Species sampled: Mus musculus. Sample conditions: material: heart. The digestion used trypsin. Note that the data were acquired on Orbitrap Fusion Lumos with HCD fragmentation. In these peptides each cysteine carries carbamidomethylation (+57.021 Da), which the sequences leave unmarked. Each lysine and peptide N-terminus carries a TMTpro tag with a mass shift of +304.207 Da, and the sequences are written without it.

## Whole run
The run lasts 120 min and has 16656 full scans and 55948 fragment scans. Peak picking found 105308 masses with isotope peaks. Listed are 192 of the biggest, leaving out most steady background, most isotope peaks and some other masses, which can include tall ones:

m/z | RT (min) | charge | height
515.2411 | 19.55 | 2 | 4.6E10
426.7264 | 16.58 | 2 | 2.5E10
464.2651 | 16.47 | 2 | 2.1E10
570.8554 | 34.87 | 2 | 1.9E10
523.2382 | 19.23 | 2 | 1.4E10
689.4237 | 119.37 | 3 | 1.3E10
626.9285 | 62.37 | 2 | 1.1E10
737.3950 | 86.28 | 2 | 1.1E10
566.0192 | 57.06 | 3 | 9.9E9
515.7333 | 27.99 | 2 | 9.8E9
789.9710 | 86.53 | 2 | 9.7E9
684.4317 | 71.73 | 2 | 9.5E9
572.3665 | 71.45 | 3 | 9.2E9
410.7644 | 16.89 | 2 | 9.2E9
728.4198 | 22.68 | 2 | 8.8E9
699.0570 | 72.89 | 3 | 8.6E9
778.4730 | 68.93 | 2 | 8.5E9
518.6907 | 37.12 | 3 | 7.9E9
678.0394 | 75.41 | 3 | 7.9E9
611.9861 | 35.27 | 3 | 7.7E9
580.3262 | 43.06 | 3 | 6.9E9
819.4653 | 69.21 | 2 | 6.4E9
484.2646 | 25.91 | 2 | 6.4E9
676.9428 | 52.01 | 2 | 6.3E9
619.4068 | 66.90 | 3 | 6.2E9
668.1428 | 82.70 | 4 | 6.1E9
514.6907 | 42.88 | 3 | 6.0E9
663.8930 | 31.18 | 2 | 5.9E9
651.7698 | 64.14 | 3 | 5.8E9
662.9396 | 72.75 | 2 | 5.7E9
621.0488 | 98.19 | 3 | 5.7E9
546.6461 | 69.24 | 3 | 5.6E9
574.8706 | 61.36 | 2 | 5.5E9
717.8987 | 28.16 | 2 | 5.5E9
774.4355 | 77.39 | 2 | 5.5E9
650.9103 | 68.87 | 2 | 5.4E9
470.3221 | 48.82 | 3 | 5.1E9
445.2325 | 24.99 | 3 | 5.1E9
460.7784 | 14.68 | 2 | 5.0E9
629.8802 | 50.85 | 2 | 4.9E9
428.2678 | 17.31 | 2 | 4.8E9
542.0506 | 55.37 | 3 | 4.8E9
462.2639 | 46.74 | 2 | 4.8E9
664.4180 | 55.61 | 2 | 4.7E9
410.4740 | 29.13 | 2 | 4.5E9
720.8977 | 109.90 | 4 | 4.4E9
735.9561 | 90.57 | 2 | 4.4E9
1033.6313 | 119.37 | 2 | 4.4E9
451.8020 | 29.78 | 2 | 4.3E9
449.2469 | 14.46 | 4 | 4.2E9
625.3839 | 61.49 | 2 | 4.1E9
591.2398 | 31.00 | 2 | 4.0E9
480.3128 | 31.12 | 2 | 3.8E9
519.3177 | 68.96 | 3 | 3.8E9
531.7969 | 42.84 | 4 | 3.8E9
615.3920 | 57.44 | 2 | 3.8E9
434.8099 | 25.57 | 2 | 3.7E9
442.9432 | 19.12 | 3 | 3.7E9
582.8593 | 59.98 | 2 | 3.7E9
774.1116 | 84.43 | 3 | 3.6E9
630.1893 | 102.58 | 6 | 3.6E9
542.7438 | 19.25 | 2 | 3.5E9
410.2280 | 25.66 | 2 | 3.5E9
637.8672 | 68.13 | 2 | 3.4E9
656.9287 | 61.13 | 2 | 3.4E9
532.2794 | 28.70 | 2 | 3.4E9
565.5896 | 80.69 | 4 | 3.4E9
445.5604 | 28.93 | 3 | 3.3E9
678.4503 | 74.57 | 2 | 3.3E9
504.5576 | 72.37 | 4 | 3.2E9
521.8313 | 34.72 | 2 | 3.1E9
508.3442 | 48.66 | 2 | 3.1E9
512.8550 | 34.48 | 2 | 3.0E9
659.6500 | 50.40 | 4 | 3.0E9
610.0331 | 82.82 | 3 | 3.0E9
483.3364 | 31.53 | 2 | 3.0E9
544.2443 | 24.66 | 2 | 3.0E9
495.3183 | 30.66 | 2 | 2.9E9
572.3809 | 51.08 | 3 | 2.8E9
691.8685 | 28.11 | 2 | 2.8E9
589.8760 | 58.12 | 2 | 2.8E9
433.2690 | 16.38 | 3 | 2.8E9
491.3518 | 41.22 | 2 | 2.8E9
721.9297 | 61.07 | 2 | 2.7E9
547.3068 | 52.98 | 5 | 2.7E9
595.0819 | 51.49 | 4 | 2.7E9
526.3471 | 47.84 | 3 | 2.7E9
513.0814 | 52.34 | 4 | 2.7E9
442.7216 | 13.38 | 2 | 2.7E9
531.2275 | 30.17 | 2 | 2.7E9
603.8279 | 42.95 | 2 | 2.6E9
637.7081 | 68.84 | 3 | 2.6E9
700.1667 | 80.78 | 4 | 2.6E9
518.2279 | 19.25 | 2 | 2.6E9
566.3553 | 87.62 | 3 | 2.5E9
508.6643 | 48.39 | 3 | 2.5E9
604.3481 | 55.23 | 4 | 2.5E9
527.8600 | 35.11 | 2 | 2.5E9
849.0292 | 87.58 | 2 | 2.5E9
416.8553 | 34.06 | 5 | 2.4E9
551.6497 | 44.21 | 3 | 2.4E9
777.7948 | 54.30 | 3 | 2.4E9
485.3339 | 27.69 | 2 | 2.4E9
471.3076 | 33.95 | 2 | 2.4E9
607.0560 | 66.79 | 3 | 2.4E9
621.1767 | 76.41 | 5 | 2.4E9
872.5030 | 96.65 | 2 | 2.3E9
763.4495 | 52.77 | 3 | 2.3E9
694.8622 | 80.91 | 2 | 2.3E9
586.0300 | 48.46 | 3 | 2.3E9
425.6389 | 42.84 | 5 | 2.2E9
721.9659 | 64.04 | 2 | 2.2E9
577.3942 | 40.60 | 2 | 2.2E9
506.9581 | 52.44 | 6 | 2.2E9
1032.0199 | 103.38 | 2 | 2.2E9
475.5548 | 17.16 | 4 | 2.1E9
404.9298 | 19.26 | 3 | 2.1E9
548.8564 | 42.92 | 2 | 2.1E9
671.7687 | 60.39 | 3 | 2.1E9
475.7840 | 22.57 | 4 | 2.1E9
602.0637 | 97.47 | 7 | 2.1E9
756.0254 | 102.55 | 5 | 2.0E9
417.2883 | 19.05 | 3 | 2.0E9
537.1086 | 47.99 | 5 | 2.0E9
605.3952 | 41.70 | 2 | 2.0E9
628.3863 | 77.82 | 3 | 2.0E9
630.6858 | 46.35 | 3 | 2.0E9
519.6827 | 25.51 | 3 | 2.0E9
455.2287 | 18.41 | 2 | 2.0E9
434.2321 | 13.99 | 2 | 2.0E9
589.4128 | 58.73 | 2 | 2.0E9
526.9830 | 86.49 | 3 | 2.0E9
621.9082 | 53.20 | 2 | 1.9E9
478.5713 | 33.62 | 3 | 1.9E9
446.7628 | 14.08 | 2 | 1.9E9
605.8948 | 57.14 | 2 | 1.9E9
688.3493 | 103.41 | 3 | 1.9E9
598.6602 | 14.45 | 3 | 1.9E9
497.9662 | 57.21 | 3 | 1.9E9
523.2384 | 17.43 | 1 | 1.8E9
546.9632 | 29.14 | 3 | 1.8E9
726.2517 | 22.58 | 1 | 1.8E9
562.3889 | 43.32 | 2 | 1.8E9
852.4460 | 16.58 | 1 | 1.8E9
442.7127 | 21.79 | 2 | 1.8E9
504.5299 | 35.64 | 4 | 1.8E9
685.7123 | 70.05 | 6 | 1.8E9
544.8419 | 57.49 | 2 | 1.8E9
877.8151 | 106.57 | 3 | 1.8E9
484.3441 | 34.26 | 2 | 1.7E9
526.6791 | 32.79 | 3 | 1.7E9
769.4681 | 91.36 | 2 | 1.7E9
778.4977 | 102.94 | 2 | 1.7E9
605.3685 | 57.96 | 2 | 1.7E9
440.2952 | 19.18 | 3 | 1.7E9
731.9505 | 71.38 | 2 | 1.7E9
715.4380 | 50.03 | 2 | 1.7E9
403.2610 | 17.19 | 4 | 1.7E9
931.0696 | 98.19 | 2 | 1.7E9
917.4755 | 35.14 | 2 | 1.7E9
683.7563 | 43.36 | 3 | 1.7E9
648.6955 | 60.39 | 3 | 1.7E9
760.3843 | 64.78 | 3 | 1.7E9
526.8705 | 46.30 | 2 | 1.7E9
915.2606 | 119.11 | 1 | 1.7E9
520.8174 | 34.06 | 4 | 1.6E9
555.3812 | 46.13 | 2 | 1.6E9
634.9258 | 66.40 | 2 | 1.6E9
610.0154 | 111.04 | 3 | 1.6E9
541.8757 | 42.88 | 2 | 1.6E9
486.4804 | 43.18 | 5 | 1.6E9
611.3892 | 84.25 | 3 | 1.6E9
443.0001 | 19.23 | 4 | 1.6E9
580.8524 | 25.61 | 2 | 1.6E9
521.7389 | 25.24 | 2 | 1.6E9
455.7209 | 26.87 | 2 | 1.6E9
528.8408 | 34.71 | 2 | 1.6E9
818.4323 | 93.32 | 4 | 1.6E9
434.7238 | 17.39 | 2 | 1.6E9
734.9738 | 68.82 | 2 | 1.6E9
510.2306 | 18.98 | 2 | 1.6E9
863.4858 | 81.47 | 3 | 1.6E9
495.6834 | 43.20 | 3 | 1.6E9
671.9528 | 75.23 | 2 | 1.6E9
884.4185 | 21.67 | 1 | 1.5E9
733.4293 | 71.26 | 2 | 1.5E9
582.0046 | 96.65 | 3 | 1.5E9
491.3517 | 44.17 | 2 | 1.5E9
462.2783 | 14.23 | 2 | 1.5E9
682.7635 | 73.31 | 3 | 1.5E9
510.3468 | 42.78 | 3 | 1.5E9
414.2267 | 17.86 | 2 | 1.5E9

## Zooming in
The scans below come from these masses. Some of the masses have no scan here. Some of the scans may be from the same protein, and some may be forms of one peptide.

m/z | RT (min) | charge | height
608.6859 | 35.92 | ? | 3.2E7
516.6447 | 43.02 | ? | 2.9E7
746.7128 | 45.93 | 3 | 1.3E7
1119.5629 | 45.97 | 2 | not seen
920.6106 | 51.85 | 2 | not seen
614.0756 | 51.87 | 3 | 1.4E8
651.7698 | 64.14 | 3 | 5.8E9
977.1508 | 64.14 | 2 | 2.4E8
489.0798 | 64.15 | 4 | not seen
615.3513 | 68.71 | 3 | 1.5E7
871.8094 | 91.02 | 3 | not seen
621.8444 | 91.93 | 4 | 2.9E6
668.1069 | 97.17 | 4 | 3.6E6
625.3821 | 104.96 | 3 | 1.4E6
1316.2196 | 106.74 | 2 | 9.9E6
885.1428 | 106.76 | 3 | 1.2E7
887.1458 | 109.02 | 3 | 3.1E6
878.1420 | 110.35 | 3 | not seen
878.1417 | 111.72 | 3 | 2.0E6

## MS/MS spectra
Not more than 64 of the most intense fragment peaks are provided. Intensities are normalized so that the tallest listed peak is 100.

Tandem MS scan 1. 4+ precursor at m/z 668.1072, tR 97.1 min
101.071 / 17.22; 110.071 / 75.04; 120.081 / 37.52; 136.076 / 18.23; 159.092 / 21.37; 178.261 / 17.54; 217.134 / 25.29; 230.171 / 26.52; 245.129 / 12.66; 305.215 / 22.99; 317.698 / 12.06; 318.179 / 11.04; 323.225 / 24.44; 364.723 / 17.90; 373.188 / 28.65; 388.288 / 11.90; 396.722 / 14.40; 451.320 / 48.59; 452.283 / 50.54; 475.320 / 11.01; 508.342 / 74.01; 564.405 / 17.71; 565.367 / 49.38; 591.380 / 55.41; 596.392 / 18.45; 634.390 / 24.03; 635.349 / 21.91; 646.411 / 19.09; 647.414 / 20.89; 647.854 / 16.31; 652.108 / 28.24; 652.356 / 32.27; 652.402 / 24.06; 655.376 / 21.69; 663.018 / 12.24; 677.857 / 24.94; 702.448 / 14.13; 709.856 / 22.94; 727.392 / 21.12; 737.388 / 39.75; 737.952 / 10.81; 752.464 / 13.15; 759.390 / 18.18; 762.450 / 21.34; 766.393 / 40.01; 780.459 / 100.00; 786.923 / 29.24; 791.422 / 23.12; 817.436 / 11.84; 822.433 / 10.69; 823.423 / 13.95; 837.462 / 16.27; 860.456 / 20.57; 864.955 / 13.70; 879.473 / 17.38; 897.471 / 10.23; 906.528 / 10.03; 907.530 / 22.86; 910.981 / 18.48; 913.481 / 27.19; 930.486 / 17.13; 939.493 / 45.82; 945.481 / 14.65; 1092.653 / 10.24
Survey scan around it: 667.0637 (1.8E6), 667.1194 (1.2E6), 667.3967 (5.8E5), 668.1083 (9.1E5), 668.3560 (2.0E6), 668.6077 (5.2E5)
Assignments:
y1 +K: 451.320
y2 +G: 508.342
y3 +M[Oxidation]: 655.376
y4++ +H: 396.722
y10++: 709.856
y11++ +V: 759.390
y12++ +Q: 823.423
y14++ +PF: 945.481
b1 +F: 452.283
b2 +L: 565.367
b3 +S: 652.402
b4 +Q: 780.459
y3-CH4SO: 591.380
y4-CH4SO++: 364.723
y10-CH4SO++: 677.857
y11-CH4SO++: 727.392
y12-CH4SO++: 791.422
y14-CH4SO++: 913.481
b3-H2O: 634.390
b4-H2O: 762.450
a4: 752.464
p-CH4SO++++: 652.108
int. QPF: 373.188
Q immonium: 101.071
H immonium: 110.071
F immonium: 120.081
whole tag: 305.215
p-CH4SO++++ iso1: 652.356
Proposed peptides:
  FLSQPFQVAEVFTGHM[Oxidation]GK + a sodium ion in place of a proton (+21.982 Da) (site open) [90%]
From: ATP synthase F(1) complex catalytic subunit beta, mitochondrial (Atp5f1b, P56480)

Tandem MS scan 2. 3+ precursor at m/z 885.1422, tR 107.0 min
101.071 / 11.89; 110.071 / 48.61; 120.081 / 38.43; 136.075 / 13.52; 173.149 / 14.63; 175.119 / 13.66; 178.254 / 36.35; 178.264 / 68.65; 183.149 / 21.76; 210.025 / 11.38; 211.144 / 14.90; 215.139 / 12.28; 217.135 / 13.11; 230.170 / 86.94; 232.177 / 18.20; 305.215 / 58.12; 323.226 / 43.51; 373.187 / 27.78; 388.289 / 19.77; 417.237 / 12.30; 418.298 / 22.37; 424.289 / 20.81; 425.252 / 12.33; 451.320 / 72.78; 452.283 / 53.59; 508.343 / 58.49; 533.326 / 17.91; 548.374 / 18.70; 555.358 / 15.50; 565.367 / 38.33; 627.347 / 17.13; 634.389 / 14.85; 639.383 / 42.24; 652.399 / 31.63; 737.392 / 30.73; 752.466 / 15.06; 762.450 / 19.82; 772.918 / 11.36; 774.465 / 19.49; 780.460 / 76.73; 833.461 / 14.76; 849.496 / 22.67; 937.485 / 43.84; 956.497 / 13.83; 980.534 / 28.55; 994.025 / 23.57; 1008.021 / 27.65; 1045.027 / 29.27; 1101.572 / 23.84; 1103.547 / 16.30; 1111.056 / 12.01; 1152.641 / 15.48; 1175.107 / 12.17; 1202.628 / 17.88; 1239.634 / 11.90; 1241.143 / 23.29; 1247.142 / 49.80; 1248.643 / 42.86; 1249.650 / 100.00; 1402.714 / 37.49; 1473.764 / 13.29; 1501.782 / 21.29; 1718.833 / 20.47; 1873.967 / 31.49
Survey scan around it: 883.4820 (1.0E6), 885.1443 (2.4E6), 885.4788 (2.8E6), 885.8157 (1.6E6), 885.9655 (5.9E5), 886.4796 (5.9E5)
Assignments: no ion series assigned
Proposed peptides: no confident match

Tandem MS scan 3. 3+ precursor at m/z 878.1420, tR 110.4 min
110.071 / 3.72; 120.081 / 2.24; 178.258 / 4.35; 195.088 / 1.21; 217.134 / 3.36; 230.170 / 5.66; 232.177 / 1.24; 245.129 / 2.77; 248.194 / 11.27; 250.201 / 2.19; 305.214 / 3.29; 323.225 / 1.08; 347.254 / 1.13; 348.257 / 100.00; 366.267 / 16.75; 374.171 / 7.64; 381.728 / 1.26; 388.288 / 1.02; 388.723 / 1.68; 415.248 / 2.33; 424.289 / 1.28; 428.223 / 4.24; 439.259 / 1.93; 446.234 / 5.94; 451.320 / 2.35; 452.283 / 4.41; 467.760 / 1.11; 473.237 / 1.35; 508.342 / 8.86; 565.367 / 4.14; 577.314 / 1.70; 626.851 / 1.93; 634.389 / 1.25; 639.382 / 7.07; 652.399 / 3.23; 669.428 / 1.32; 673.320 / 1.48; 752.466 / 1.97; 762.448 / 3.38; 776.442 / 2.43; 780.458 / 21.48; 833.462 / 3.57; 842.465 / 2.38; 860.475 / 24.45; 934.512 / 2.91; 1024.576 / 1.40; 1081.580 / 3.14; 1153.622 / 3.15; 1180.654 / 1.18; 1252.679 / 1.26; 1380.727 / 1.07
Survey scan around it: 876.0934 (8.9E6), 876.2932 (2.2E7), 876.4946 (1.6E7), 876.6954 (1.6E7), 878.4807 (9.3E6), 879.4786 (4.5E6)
Compared with scan 1, this peptide measures about 37.00 Da lighter. The peaks in common include that scan's b1, b2, b3, b4, y1 and y2.
Assignments:
y1 +K: 451.320
y2 +G: 508.342
y3 +M: 639.382
y4 +H: 776.442
y4++: 388.723
y5 +G: 833.462
y6 +T: 934.512
y6++: 467.760
y7 +F: 1081.580
y8 +V: 1180.654
y10 +AE: 1380.727
b1 +F: 452.283
b2 +L: 565.367
b3 +S: 652.399
b4 +Q: 780.458
b6 +PF: 1024.576
b7 +Q[Deamidated]: 1153.622
b3-H2O: 634.389
b4-H2O: 762.448
a1: 424.289
a4: 752.466
int. PFQ[Deamidated]: 374.171
int. PFQ[Deamidated]V: 473.237
int. PFQ[Deamidated]VAE: 673.320
H immonium: 110.071
F immonium: 120.081
whole tag: 305.214
Proposed peptides:
  FLSQPFQ[Deamidated]VAEVFTGHMGK [99%]
From: ATP synthase F(1) complex catalytic subunit beta, mitochondrial (Atp5f1b, P56480)

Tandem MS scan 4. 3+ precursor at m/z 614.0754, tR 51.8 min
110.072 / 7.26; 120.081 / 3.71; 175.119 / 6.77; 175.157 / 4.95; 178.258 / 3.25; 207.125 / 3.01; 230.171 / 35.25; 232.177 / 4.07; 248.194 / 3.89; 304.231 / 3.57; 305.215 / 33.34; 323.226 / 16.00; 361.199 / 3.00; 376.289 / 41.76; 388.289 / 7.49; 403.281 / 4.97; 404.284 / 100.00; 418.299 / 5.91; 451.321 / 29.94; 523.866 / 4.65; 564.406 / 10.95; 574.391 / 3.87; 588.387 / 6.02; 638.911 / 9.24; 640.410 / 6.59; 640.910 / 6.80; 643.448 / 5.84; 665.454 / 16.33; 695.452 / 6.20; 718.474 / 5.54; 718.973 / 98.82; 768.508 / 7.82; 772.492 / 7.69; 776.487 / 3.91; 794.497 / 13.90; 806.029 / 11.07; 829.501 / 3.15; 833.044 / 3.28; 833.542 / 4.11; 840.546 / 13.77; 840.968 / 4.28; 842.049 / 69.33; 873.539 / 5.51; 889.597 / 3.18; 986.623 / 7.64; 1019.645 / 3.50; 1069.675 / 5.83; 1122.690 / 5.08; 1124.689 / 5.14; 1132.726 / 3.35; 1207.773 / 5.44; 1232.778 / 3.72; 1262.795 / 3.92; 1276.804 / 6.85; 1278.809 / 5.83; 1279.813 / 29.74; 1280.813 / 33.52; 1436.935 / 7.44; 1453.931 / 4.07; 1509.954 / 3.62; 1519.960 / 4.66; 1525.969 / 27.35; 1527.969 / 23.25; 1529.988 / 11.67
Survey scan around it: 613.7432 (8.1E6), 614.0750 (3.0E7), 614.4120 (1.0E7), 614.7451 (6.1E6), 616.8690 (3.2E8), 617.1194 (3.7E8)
Assignments:
y1 +K: 451.321
y2 +I: 564.406
y3 +T: 665.454
y4 +E: 794.497
y7 +PLK: 1436.935
y7++: 718.973
b1 +V: 404.284
b4++ +PLK: 523.866
b5++ +E: 588.387
b6 +T: 1276.804
b6++: 638.911
b7++ +I: 695.452
y4-H2O: 776.487
a1: 376.289
int. PLK: 643.448
int. PLKE: 772.492
int. PLKET: 873.539
int. PLKETI: 986.623
whole tag: 305.215
Proposed peptides:
  VPLKETIK [98%]
From: ATP synthase F(1) complex catalytic subunit beta, mitochondrial (Atp5f1b, P56480)

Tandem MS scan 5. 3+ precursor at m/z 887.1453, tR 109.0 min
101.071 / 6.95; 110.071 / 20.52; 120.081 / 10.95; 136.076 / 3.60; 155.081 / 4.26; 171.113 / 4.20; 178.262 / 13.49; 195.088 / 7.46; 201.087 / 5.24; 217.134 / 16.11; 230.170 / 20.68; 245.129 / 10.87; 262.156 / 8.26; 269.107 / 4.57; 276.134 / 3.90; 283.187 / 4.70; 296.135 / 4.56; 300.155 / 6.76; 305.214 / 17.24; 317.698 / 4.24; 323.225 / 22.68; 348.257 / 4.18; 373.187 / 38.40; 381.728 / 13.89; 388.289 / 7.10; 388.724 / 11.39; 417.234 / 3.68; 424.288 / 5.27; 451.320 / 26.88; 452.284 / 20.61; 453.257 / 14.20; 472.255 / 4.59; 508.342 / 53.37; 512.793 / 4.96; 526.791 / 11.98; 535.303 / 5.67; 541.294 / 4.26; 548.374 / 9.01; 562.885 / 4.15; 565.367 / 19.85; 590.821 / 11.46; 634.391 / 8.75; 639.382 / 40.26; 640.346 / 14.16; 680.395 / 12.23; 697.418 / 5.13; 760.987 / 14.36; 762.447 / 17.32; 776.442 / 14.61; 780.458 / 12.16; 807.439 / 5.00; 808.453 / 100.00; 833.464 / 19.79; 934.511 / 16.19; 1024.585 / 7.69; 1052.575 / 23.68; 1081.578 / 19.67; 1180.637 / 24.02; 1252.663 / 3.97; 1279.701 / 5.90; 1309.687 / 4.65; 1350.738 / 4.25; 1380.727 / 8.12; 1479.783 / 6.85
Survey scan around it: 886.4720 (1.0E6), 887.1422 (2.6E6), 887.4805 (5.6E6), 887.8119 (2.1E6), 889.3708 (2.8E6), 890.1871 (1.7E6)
Relative to scan 3, the neutral mass is about 27.01 Da heavier. Shared peaks include scan 3's y2, y3, y4, y4++, y5, y6, y7 and y10. Shifted by that mass: that scan's b7 to 1180.637.
Assignments:
y1 +K: 451.320
y2 +G: 508.342
y3 +M: 639.382
y4 +H: 776.442
y4++: 388.724
y5 +G: 833.464
y5++: 417.234
y6 +T: 934.511
y7 +F: 1081.578
y7++: 541.294
y9 +EV: 1309.687
y10 +A: 1380.727
b1 +F: 452.284
b2 +L: 565.367
b3 +S[Formyl]: 680.395
b4 +Q: 808.453
b6 +PF: 1052.575
b7 +Q: 1180.637
b8 +V: 1279.701
b9 +A: 1350.738
b10 +E: 1479.783
a1: 424.288
a4: 780.458
a6: 1024.585
int. VA: 171.113
int. GH: 195.088
int. AE: 201.087
int. PF-CO: 217.134
int. PF: 245.129
int. HM: 269.107
int. FQ: 276.134
int. TGH: 296.135
int. VAE: 300.155
int. QPF: 373.187
int. PFQV: 472.255
Q immonium: 101.071
H immonium: 110.071
F immonium: 120.081
whole tag: 305.214
Proposed peptides:
  FLS[Formyl]QPFQVAEVFTGHMGK [85%]
From: ATP synthase F(1) complex catalytic subunit beta, mitochondrial (Atp5f1b, P56480)

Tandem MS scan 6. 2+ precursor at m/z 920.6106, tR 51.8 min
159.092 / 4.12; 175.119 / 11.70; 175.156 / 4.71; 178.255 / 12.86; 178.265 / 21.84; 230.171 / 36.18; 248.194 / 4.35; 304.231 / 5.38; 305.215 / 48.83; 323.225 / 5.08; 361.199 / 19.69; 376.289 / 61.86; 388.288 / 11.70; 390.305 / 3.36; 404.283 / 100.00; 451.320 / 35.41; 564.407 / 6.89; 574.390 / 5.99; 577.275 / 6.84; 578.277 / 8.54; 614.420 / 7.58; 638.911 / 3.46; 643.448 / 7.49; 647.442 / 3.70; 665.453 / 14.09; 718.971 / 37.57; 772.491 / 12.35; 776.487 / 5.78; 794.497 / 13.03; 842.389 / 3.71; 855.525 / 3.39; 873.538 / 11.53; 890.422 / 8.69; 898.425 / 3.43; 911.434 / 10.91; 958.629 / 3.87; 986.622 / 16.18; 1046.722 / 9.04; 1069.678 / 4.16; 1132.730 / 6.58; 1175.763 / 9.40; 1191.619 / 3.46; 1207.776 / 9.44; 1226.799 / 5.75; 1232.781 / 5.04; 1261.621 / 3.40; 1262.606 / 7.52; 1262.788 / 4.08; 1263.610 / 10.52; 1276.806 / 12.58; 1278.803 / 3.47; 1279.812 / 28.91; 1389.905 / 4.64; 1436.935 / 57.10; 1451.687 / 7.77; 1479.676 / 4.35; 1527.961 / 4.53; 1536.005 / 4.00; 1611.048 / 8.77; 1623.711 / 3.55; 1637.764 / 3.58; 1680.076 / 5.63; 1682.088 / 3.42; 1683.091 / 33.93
Same neutral mass as scan 4, in a different charge state and at about the same time. Recurring here: that scan's b6, b6++, y1, y2, y3, y4, y7 and y7++.
Assignments:
y1 +K: 451.320
y2 +I: 564.407
y3 +T: 665.453
y4 +E: 794.497
y5 +K: 1226.799
y7 +PL: 1436.935
y7++: 718.971
b1 +V: 404.283
b3 +PL: 614.420
b4 +K: 1046.722
b5 +E: 1175.763
b6 +T: 1276.806
b6++: 638.911
b7 +I: 1389.905
y3-H2O: 647.442
y4-H2O: 776.487
a1: 376.289
int. PLK: 643.448
int. PLKE: 772.491
int. PLKET: 873.538
int. PLKETI: 986.622
whole tag: 305.215
Proposed peptides:
  VPLKETIK [99%]
From: ATP synthase F(1) complex catalytic subunit beta, mitochondrial (Atp5f1b, P56480)

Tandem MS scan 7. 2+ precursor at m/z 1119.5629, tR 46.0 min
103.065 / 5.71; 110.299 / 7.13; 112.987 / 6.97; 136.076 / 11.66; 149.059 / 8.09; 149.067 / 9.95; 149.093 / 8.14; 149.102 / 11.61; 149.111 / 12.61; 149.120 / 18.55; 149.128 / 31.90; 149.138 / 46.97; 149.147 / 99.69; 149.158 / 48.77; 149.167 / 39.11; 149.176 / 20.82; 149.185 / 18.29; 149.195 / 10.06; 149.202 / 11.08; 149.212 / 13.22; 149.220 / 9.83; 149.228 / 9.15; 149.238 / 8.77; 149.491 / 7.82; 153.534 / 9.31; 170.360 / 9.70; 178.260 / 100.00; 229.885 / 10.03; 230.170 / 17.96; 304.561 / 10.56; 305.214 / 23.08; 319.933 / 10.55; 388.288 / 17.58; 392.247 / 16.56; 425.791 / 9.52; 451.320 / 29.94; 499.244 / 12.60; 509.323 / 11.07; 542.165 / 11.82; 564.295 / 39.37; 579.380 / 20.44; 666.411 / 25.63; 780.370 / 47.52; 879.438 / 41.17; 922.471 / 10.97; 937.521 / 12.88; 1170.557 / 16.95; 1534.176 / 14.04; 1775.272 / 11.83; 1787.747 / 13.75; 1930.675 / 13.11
Assignments:
y1 +K: 451.320
y2 +Q: 579.380
y3 +S: 666.411
y6 +GDV: 937.521
b1 +S: 392.247
b3 +GD: 564.295
b5 +SE: 780.370
b6 +V: 879.438
b8 +YQ: 1170.557
Y immonium: 136.076
whole tag: 305.214
Proposed peptides:
  SGDSEVYQMGDVSQK [99%]
From: Single-stranded DNA-binding protein, mitochondrial (Ssbp1, Q9CYR0)

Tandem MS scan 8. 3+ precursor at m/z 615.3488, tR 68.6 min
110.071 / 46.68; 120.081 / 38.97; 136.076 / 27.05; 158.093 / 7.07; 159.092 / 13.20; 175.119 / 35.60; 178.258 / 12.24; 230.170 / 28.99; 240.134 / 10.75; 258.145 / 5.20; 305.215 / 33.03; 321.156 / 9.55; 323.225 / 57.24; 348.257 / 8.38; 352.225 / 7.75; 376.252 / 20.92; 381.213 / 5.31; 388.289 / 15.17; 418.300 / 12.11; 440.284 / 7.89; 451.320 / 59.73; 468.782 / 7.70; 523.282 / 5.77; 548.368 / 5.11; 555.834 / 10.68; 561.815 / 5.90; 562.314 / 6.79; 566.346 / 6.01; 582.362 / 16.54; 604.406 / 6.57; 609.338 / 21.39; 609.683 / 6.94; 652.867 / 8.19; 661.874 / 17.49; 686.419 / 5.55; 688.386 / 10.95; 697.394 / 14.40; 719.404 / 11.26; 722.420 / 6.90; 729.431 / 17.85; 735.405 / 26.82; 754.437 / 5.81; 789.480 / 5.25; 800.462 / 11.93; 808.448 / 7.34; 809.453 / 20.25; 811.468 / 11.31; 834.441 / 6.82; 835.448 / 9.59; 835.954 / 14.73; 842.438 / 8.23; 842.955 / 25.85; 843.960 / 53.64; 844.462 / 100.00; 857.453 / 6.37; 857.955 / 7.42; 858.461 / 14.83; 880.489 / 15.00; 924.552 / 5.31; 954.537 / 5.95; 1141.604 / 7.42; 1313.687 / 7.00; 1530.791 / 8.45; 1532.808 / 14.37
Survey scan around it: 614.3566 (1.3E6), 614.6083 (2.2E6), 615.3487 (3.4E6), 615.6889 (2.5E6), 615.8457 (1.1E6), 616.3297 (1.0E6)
Assignments:
y1 +R: 175.119
y5: 609.338
y6 +L: 722.420
y7 +S: 809.453
y8 +A: 880.489
y10 +NF: 1141.604
b3++ +RLE: 352.225
b7++: 561.815
b9++ +LS: 661.874
b10++ +A: 697.394
y1-NH3: 158.093
y2-NH3: 321.156
b3-NH3: 686.419
b4-NH3: 800.462
b9-H2O++: 652.867
b10-H2O++: 688.386
F immonium: 120.081
Y immonium: 136.076
whole tag: 305.215
b7++ iso1: 562.314
Proposed peptides:
  RLENFASLSALYR [99%]
From: Acyl-coenzyme A diphosphatase NUDT19 (Nudt19, P11930)

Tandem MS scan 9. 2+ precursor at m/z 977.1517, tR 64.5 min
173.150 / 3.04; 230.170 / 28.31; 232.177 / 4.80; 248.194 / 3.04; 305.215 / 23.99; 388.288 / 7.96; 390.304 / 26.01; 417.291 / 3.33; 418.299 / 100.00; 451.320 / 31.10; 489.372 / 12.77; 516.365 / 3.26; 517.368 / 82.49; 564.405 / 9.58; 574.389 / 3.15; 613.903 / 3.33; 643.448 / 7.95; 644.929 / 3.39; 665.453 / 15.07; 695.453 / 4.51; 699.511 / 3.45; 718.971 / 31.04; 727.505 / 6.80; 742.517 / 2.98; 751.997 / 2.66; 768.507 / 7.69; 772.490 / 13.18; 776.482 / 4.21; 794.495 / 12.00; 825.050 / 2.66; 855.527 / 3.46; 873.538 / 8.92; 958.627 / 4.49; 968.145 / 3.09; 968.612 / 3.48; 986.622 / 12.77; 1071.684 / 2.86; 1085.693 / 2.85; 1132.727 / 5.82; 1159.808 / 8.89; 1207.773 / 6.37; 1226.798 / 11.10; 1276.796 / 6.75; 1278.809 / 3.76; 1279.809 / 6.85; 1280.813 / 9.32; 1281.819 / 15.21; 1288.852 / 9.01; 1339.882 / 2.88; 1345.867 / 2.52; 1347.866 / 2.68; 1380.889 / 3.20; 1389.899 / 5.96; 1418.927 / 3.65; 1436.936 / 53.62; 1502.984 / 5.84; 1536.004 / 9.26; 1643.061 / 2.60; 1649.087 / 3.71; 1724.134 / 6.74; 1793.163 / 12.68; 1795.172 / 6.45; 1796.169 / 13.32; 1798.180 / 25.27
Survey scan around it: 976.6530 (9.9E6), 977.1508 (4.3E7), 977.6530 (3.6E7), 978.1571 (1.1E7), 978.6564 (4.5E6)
Relative to scan 6, the neutral mass is about 113.08 Da heavier. The peaks in common include scan 6's y1, y2, y3, y4, y5, y7 and y7++. Moved by the same mass: that scan's b1 to 517.368 (b2 here), b3 to 727.505 (b4 here), b4 to 1159.808 (b5 here), b5 to 1288.852 (b6 here), b6 to 1389.899 (b7 here).
Assignments:
y1 +K: 451.320
y2 +I: 564.405
y3 +T: 665.453
y4 +E: 794.495
y5 +K: 1226.798
y5++: 613.903
y6 +L: 1339.882
y7 +P: 1436.936
y7++: 718.971
y8 +V: 1536.004
y8++: 768.507
b1 +L: 418.299
b2 +V: 517.368
b4 +PL: 727.505
b5 +K: 1159.808
b6 +E: 1288.852
b6++: 644.929
b7 +T: 1389.899
b7++: 695.453
b8 +I: 1502.984
b8++: 751.997
y4-H2O: 776.482
y7-H2O: 1418.927
a1: 390.304
a2: 489.372
a4: 699.511
p-H2O++: 968.145
int. PLK: 643.448
int. VPLK: 742.517
int. PLKE: 772.490
int. PLKET: 873.538
int. PLKETI: 986.622
whole tag: 305.215
Proposed peptides:
  LVPLKETIK [99%]
From: ATP synthase F(1) complex catalytic subunit beta, mitochondrial (Atp5f1b, P56480)

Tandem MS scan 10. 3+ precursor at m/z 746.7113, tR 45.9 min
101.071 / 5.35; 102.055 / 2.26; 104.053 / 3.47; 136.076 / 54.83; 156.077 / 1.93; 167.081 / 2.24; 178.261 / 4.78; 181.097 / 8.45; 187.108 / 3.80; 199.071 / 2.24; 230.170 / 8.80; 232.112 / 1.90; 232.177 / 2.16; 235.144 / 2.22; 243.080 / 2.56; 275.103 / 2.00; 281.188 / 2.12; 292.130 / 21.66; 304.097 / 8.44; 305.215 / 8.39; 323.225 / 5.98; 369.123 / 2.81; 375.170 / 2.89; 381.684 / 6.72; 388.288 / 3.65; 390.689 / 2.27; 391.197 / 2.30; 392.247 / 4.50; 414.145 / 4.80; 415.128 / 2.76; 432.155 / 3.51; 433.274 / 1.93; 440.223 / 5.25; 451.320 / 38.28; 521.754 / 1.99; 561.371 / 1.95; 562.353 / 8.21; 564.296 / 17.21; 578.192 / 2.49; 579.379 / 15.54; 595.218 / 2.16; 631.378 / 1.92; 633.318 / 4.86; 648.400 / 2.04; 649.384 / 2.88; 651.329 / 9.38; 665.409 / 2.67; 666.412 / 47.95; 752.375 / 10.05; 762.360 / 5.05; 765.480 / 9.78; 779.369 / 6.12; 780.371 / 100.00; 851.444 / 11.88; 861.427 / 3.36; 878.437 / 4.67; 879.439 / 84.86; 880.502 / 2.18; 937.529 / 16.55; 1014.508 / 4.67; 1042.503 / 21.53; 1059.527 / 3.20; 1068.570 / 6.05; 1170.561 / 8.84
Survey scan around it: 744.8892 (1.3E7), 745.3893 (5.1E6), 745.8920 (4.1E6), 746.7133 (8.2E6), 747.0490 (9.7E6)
The same neutral mass as scan 7, at another charge and at about the same time. Shared peaks include scan 7's b3, b5, b6, b8, y1, y2, y3 and y6.
Assignments:
y1 +K: 451.320
y2 +Q: 579.379
y3 +S: 666.412
y4 +V: 765.480
y5 +D: 880.502
y6 +G: 937.529
y7 +M: 1068.570
b1 +S: 392.247
b3 +GD: 564.296
b4 +S: 651.329
b5 +E: 780.371
b6 +V: 879.439
b7 +Y: 1042.503
b8 +Q: 1170.561
y2-H2O: 561.371
y2-NH3: 562.353
y3-H2O: 648.400
y3-NH3: 649.384
b4-H2O: 633.318
b5-H2O: 762.360
b6-H2O: 861.427
a5: 752.375
a6: 851.444
a7: 1014.508
int. VS: 187.108
int. YQ: 292.130
int. MGD: 304.097
int. VYQ: 391.197
int. QMGD: 432.155
Q immonium: 101.071
E immonium: 102.055
M immonium: 104.053
Y immonium: 136.076
whole tag: 305.215
Proposed peptides:
  SGDSEVYQMGDVSQK [99%]
From: Single-stranded DNA-binding protein, mitochondrial (Ssbp1, Q9CYR0)

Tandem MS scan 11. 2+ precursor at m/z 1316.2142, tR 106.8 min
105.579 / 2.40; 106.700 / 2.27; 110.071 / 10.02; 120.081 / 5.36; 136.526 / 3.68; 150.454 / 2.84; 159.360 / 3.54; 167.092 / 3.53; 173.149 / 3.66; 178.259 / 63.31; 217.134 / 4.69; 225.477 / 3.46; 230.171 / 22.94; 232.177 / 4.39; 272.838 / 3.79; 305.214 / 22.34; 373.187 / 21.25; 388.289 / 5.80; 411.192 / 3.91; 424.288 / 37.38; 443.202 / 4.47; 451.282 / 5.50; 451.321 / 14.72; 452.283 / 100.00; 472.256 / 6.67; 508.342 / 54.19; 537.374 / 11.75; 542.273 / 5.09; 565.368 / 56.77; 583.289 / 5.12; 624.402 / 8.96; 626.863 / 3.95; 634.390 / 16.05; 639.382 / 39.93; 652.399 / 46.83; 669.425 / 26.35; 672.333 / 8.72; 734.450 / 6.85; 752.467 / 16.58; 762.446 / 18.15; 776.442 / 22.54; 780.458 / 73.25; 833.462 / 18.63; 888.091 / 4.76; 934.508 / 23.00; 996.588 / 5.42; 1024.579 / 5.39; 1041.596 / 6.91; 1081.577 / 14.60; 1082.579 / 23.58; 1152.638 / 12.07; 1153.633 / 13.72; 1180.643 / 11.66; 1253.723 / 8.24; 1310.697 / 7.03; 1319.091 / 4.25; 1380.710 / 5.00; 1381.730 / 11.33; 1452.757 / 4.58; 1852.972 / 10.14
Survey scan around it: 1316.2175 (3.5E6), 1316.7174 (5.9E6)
Against scan 3, this peptide measures about 0.99 Da lighter. Shared peaks include scan 3's y1, y2, y3, y4, y5, y6, y7 and y8. Shifted by that mass: that scan's b7 to 1152.638.
Assignments:
y1 +K: 451.321
y2 +G: 508.342
y3 +M: 639.382
y4 +H: 776.442
y5 +G: 833.462
y6 +T: 934.508
y7 +F: 1081.577
y8 +V: 1180.643
b1 +F: 452.283
b2 +L: 565.368
b3 +S: 652.399
b4 +Q: 780.458
b6 +PF: 1024.579
b7 +Q: 1152.638
b3-H2O: 634.390
b4-H2O: 762.446
a1: 424.288
a2: 537.374
a3: 624.402
a4: 752.467
a6: 996.588
int. QPF: 373.187
int. FTGH: 443.202
int. PFQV: 472.256
int. PFQVAE: 672.333
H immonium: 110.071
F immonium: 120.081
whole tag: 305.214
b7 iso1: 1153.633
Proposed peptides:
  FLSQPFQVAEVFTGHMGK [99%]
From: ATP synthase F(1) complex catalytic subunit beta, mitochondrial (Atp5f1b, P56480)

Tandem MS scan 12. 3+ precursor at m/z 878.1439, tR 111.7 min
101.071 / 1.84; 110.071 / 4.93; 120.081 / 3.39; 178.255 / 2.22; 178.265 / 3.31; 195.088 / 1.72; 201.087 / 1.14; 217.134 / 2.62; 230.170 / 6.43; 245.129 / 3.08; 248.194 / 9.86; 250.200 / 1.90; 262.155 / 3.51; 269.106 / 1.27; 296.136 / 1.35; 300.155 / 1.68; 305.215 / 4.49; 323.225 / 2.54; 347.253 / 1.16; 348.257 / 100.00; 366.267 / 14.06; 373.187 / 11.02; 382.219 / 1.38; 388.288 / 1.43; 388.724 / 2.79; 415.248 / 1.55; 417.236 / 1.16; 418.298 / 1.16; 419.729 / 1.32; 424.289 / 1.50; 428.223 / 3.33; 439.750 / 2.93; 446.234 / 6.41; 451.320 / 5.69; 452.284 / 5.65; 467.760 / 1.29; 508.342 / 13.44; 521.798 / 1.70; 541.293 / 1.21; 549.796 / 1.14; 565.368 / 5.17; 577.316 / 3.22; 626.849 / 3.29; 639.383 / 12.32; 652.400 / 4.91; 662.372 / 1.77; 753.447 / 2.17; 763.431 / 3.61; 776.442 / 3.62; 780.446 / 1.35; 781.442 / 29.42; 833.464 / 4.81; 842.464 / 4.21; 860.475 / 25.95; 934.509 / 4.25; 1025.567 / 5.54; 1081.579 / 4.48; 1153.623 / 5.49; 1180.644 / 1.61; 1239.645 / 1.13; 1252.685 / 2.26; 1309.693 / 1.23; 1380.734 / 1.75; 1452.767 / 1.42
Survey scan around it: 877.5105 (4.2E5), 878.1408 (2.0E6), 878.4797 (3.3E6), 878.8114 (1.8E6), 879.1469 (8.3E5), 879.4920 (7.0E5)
Same precursor as scan 3. A modification may sit on another residue here, which would move the fragments between the two sites. Recurring here: that scan's y4, y4++, y5, y6, y6++, y7, y8 and y10.
Assignments:
y1 +K: 451.320
y2 +G: 508.342
y3 +M: 639.383
y4 +H: 776.442
y4++: 388.724
y5 +G: 833.464
y5++: 417.236
y6 +T: 934.509
y6++: 467.760
y7 +F: 1081.579
y7++: 541.293
y8 +V: 1180.644
y9 +E: 1309.693
y10 +A: 1380.734
b1 +F: 452.284
b2 +L: 565.368
b3 +S: 652.400
b4 +Q[Deamidated]: 781.442
b6 +PF: 1025.567
b7 +Q: 1153.623
b8 +V: 1252.685
b10 +AE: 1452.767
b4-H2O: 763.431
a1: 424.289
a4: 753.447
int. GH: 195.088
int. AE: 201.087
int. PF-CO: 217.134
int. PF: 245.129
int. HM: 269.106
int. TGH: 296.136
int. VAE: 300.155
int. PFQ: 373.187
Q immonium: 101.071
H immonium: 110.071
F immonium: 120.081
whole tag: 305.215
Proposed peptides:
  FLSQ[Deamidated]PFQVAEVFTGHMGK [99%]
From: ATP synthase F(1) complex catalytic subunit beta, mitochondrial (Atp5f1b, P56480)

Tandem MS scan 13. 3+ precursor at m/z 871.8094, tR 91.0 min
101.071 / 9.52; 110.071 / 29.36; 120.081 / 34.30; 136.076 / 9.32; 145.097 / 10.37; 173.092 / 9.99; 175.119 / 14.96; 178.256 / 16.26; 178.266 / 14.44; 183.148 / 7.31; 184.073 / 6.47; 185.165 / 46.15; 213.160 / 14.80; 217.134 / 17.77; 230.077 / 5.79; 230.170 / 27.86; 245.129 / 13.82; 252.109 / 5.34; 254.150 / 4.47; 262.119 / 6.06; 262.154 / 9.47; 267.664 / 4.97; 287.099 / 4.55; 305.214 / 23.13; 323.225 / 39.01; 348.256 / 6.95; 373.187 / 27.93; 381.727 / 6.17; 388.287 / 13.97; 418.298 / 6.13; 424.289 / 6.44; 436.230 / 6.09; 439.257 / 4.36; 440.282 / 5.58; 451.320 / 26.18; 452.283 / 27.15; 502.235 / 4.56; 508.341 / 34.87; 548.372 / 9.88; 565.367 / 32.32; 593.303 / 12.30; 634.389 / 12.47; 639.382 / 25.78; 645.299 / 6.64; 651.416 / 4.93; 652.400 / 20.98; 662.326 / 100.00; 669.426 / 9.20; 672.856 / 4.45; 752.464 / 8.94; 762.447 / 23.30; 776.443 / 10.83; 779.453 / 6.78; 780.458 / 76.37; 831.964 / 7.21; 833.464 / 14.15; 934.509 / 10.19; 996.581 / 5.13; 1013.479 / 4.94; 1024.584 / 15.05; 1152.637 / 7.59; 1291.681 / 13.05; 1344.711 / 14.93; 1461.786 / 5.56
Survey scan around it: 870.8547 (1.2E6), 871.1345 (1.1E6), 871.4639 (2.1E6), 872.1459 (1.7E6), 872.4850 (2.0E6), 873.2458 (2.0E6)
Compared with scan 11, this peptide measures about 18.01 Da lighter. The peaks in common include scan 11's b6, b7, y1, y2, y3, y4, y5 and y6.
Assignments:
y1 +K: 451.320
y2 +G: 508.341
y3 +M: 639.382
y4 +H: 776.443
y5 +G: 833.464
y6 +T: 934.509
y9 +E[Dehydrated]VF: 1291.681
y11 +VA: 1461.786
b1 +F: 452.283
b2 +L: 565.367
b3 +S: 652.400
b4 +Q: 780.458
b6 +PF: 1024.584
b7 +Q: 1152.637
y10-H2O: 1344.711
y10-H2O++: 672.856
b3-H2O: 634.389
b4-H2O: 762.447
a1: 424.289
a4: 752.464
a6: 996.581
int. PF-CO: 217.134
int. PF: 245.129
int. QPF: 373.187
Q immonium: 101.071
H immonium: 110.071
F immonium: 120.081
whole tag: 305.214
Proposed peptides:
  FLSQPFQVAE[Dehydrated]VFTGHMGK [85%]
From: ATP synthase F(1) complex catalytic subunit beta, mitochondrial (Atp5f1b, P56480)

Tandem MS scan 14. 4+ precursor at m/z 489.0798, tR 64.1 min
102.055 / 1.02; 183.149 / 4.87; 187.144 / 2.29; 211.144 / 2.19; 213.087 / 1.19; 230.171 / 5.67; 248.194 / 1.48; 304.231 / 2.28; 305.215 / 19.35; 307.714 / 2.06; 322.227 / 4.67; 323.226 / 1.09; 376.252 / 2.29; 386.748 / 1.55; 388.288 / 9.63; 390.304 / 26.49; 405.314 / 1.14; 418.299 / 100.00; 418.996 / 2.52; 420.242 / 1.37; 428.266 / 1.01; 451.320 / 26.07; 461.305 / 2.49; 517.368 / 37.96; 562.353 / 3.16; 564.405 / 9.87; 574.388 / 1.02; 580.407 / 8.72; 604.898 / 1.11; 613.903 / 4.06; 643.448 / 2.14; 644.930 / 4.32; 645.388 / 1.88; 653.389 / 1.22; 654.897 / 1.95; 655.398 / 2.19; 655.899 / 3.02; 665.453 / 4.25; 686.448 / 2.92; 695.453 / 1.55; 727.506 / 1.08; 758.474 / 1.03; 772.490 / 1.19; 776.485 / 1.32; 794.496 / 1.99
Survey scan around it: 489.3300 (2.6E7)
Same neutral mass as scan 9, at another charge and at about the same time. The peaks in common include that scan's b4, b6++, b7++, y1, y2, y3, y4 and y5++.
Assignments:
y1 +K: 451.320
y2 +I: 564.405
y3 +T: 665.453
y4 +E: 794.496
y5++ +K: 613.903
b1 +L: 418.299
b2 +V: 517.368
b4 +PL: 727.506
b5++ +K: 580.407
b6++ +E: 644.930
b7++ +T: 695.453
y4-H2O: 776.485
y5-H2O++: 604.898
b7-H2O++: 686.448
a1: 390.304
int. PL-CO: 183.149
int. PL: 211.144
int. KE: 562.353
int. PLK: 643.448
int. PLKE: 772.490
E immonium: 102.055
whole tag: 305.215
Proposed peptides:
  LVPLKETIK [99%]
From: ATP synthase F(1) complex catalytic subunit beta, mitochondrial (Atp5f1b, P56480)

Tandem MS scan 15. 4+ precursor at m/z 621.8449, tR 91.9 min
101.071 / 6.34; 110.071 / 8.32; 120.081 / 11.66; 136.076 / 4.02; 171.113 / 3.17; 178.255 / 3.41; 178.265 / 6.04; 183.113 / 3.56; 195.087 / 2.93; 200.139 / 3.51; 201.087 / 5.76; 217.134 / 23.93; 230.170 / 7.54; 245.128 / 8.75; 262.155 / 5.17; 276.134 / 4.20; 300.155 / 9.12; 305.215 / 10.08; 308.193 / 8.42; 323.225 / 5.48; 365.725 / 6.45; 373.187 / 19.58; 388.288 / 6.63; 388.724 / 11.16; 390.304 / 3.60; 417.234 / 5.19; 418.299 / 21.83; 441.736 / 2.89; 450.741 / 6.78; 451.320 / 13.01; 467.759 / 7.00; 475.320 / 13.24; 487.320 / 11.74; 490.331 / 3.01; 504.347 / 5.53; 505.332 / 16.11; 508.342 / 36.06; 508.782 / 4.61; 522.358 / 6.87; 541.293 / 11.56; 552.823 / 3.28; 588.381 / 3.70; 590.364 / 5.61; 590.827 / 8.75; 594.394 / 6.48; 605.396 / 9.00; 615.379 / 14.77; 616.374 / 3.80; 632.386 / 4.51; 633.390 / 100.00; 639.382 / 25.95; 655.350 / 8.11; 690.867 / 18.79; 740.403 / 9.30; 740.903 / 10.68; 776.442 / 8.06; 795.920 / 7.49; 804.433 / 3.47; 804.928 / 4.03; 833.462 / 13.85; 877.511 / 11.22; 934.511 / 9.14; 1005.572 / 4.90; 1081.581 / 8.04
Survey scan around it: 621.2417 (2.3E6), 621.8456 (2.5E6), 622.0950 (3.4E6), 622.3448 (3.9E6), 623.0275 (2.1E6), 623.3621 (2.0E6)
Compared with scan 11, the neutral mass is about 147.06 Da lighter. Recurring here: that scan's y1, y2, y3, y4, y5, y6 and y7. Shifted by that mass: scan 11's b2 to 418.299 (b1 here), b3 to 505.332 (b2 here), b4 to 633.390 (b3 here), b6 to 877.511 (b5 here), b7 to 1005.572 (b6 here).
Assignments:
y1 +K: 451.320
y2 +G: 508.342
y3 +M: 639.382
y4 +H: 776.442
y4++: 388.724
y5 +G: 833.462
y5++: 417.234
y6 +T: 934.511
y6++: 467.759
y7 +F: 1081.581
y7++: 541.293
y8++ +V: 590.827
y9++ +E: 655.350
y10++ +A: 690.867
y11++ +V: 740.403
y12++ +Q: 804.433
b1 +L: 418.299
b2 +S: 505.332
b3 +Q: 633.390
b5 +PF: 877.511
b6 +Q: 1005.572
y2-H2O: 490.331
y12-NH3++: 795.920
b2-H2O: 487.320
b3-H2O: 615.379
a1: 390.304
a3: 605.396
int. VA: 171.113
int. GH: 195.087
int. AE: 201.087
int. PF-CO: 217.134
int. PF: 245.128
int. FQ: 276.134
int. VAE: 300.155
int. QPF: 373.187
Q immonium: 101.071
H immonium: 110.071
F immonium: 120.081
whole tag: 305.215
y11++ iso1: 740.903
y12++ iso1: 804.928
Proposed peptides:
  LSQPFQVAEVFTGHMGK [99%]
From: ATP synthase F(1) complex catalytic subunit beta, mitochondrial (Atp5f1b, P56480)

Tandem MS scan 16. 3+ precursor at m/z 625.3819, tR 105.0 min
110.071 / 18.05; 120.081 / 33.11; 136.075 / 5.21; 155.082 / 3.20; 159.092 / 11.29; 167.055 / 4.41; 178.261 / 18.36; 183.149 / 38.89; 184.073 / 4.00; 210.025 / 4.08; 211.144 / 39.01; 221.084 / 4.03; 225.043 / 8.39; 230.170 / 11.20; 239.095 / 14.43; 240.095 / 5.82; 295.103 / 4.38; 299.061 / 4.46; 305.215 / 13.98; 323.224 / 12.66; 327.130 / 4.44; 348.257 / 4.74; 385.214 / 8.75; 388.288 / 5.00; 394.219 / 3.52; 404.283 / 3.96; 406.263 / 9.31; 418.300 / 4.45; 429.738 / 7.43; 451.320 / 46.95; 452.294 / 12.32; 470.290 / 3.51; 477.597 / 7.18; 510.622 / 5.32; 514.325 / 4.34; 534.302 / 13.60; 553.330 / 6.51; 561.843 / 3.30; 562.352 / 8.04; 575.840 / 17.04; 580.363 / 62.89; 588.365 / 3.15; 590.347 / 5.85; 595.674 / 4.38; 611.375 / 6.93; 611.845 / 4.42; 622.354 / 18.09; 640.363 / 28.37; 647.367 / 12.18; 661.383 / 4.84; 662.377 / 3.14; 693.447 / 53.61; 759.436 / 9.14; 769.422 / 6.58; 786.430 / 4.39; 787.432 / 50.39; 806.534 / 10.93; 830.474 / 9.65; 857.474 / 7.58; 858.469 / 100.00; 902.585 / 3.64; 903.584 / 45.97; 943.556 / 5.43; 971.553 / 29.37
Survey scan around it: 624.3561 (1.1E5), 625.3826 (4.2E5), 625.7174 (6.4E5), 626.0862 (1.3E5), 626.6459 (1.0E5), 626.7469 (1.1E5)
Assignments:
y1 +K: 451.320
y2 +E: 580.363
y3 +I: 693.447
y4 +L: 806.534
y5 +P: 903.584
y5++: 452.294
b1 +T: 406.263
b2 +F: 553.330
b3 +S: 640.363
b4 +F: 787.432
b5 +A: 858.469
b6 +I: 971.553
y2-H2O: 562.352
b3-H2O: 622.354
b4-H2O: 769.422
a4: 759.436
a5: 830.474
a6: 943.556
int. IP-CO: 183.149
int. IP: 211.144
F immonium: 120.081
whole tag: 305.215
Proposed peptides:
  TFSFAIPLIEK [99%]
From: Nucleolar RNA helicase 2 (Ddx21, Q9JIK5)

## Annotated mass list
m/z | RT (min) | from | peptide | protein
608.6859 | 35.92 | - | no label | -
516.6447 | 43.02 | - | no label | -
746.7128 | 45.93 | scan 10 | SGDSEVYQMGDVSQK | Ssbp1
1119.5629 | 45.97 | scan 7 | SGDSEVYQMGDVSQK | Ssbp1
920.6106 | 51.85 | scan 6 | VPLKETIK | Atp5f1b
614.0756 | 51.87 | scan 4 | VPLKETIK | Atp5f1b
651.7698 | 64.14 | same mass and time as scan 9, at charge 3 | LVPLKETIK | Atp5f1b
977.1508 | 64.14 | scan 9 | LVPLKETIK | Atp5f1b
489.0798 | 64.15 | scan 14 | LVPLKETIK | Atp5f1b
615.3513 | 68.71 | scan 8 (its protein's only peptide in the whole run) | RLENFASLSALYR | Nudt19 (rests on one peptide)
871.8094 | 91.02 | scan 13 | FLSQPFQVAE[Dehydrated]VFTGHMGK | Atp5f1b
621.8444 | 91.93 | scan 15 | LSQPFQVAEVFTGHMGK | Atp5f1b
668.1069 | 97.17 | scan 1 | FLSQPFQVAEVFTGHM[Oxidation]GK and a sodium ion in place of a proton (+21.982 Da), position not fixed by the fragments | Atp5f1b
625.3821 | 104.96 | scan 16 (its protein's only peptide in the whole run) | TFSFAIPLIEK | Ddx21 (rests on one peptide)
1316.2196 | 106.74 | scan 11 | FLSQPFQVAEVFTGHMGK | Atp5f1b
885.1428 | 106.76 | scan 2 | no label | -
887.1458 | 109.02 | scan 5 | FLS[Formyl]QPFQVAEVFTGHMGK | Atp5f1b
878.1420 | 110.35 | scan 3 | FLSQPFQ[Deamidated]VAEVFTGHMGK | Atp5f1b
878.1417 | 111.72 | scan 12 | FLSQ[Deamidated]PFQVAEVFTGHMGK | Atp5f1b

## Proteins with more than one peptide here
- Scans 1, 3, 4, 5, 6, 9, 11, 12, 13, 14 and 15: 4 peptides of ATP synthase F(1) complex catalytic subunit beta, mitochondrial (Atp5f1b, P56480). These scans cover residues 463-489 of its 529 residues.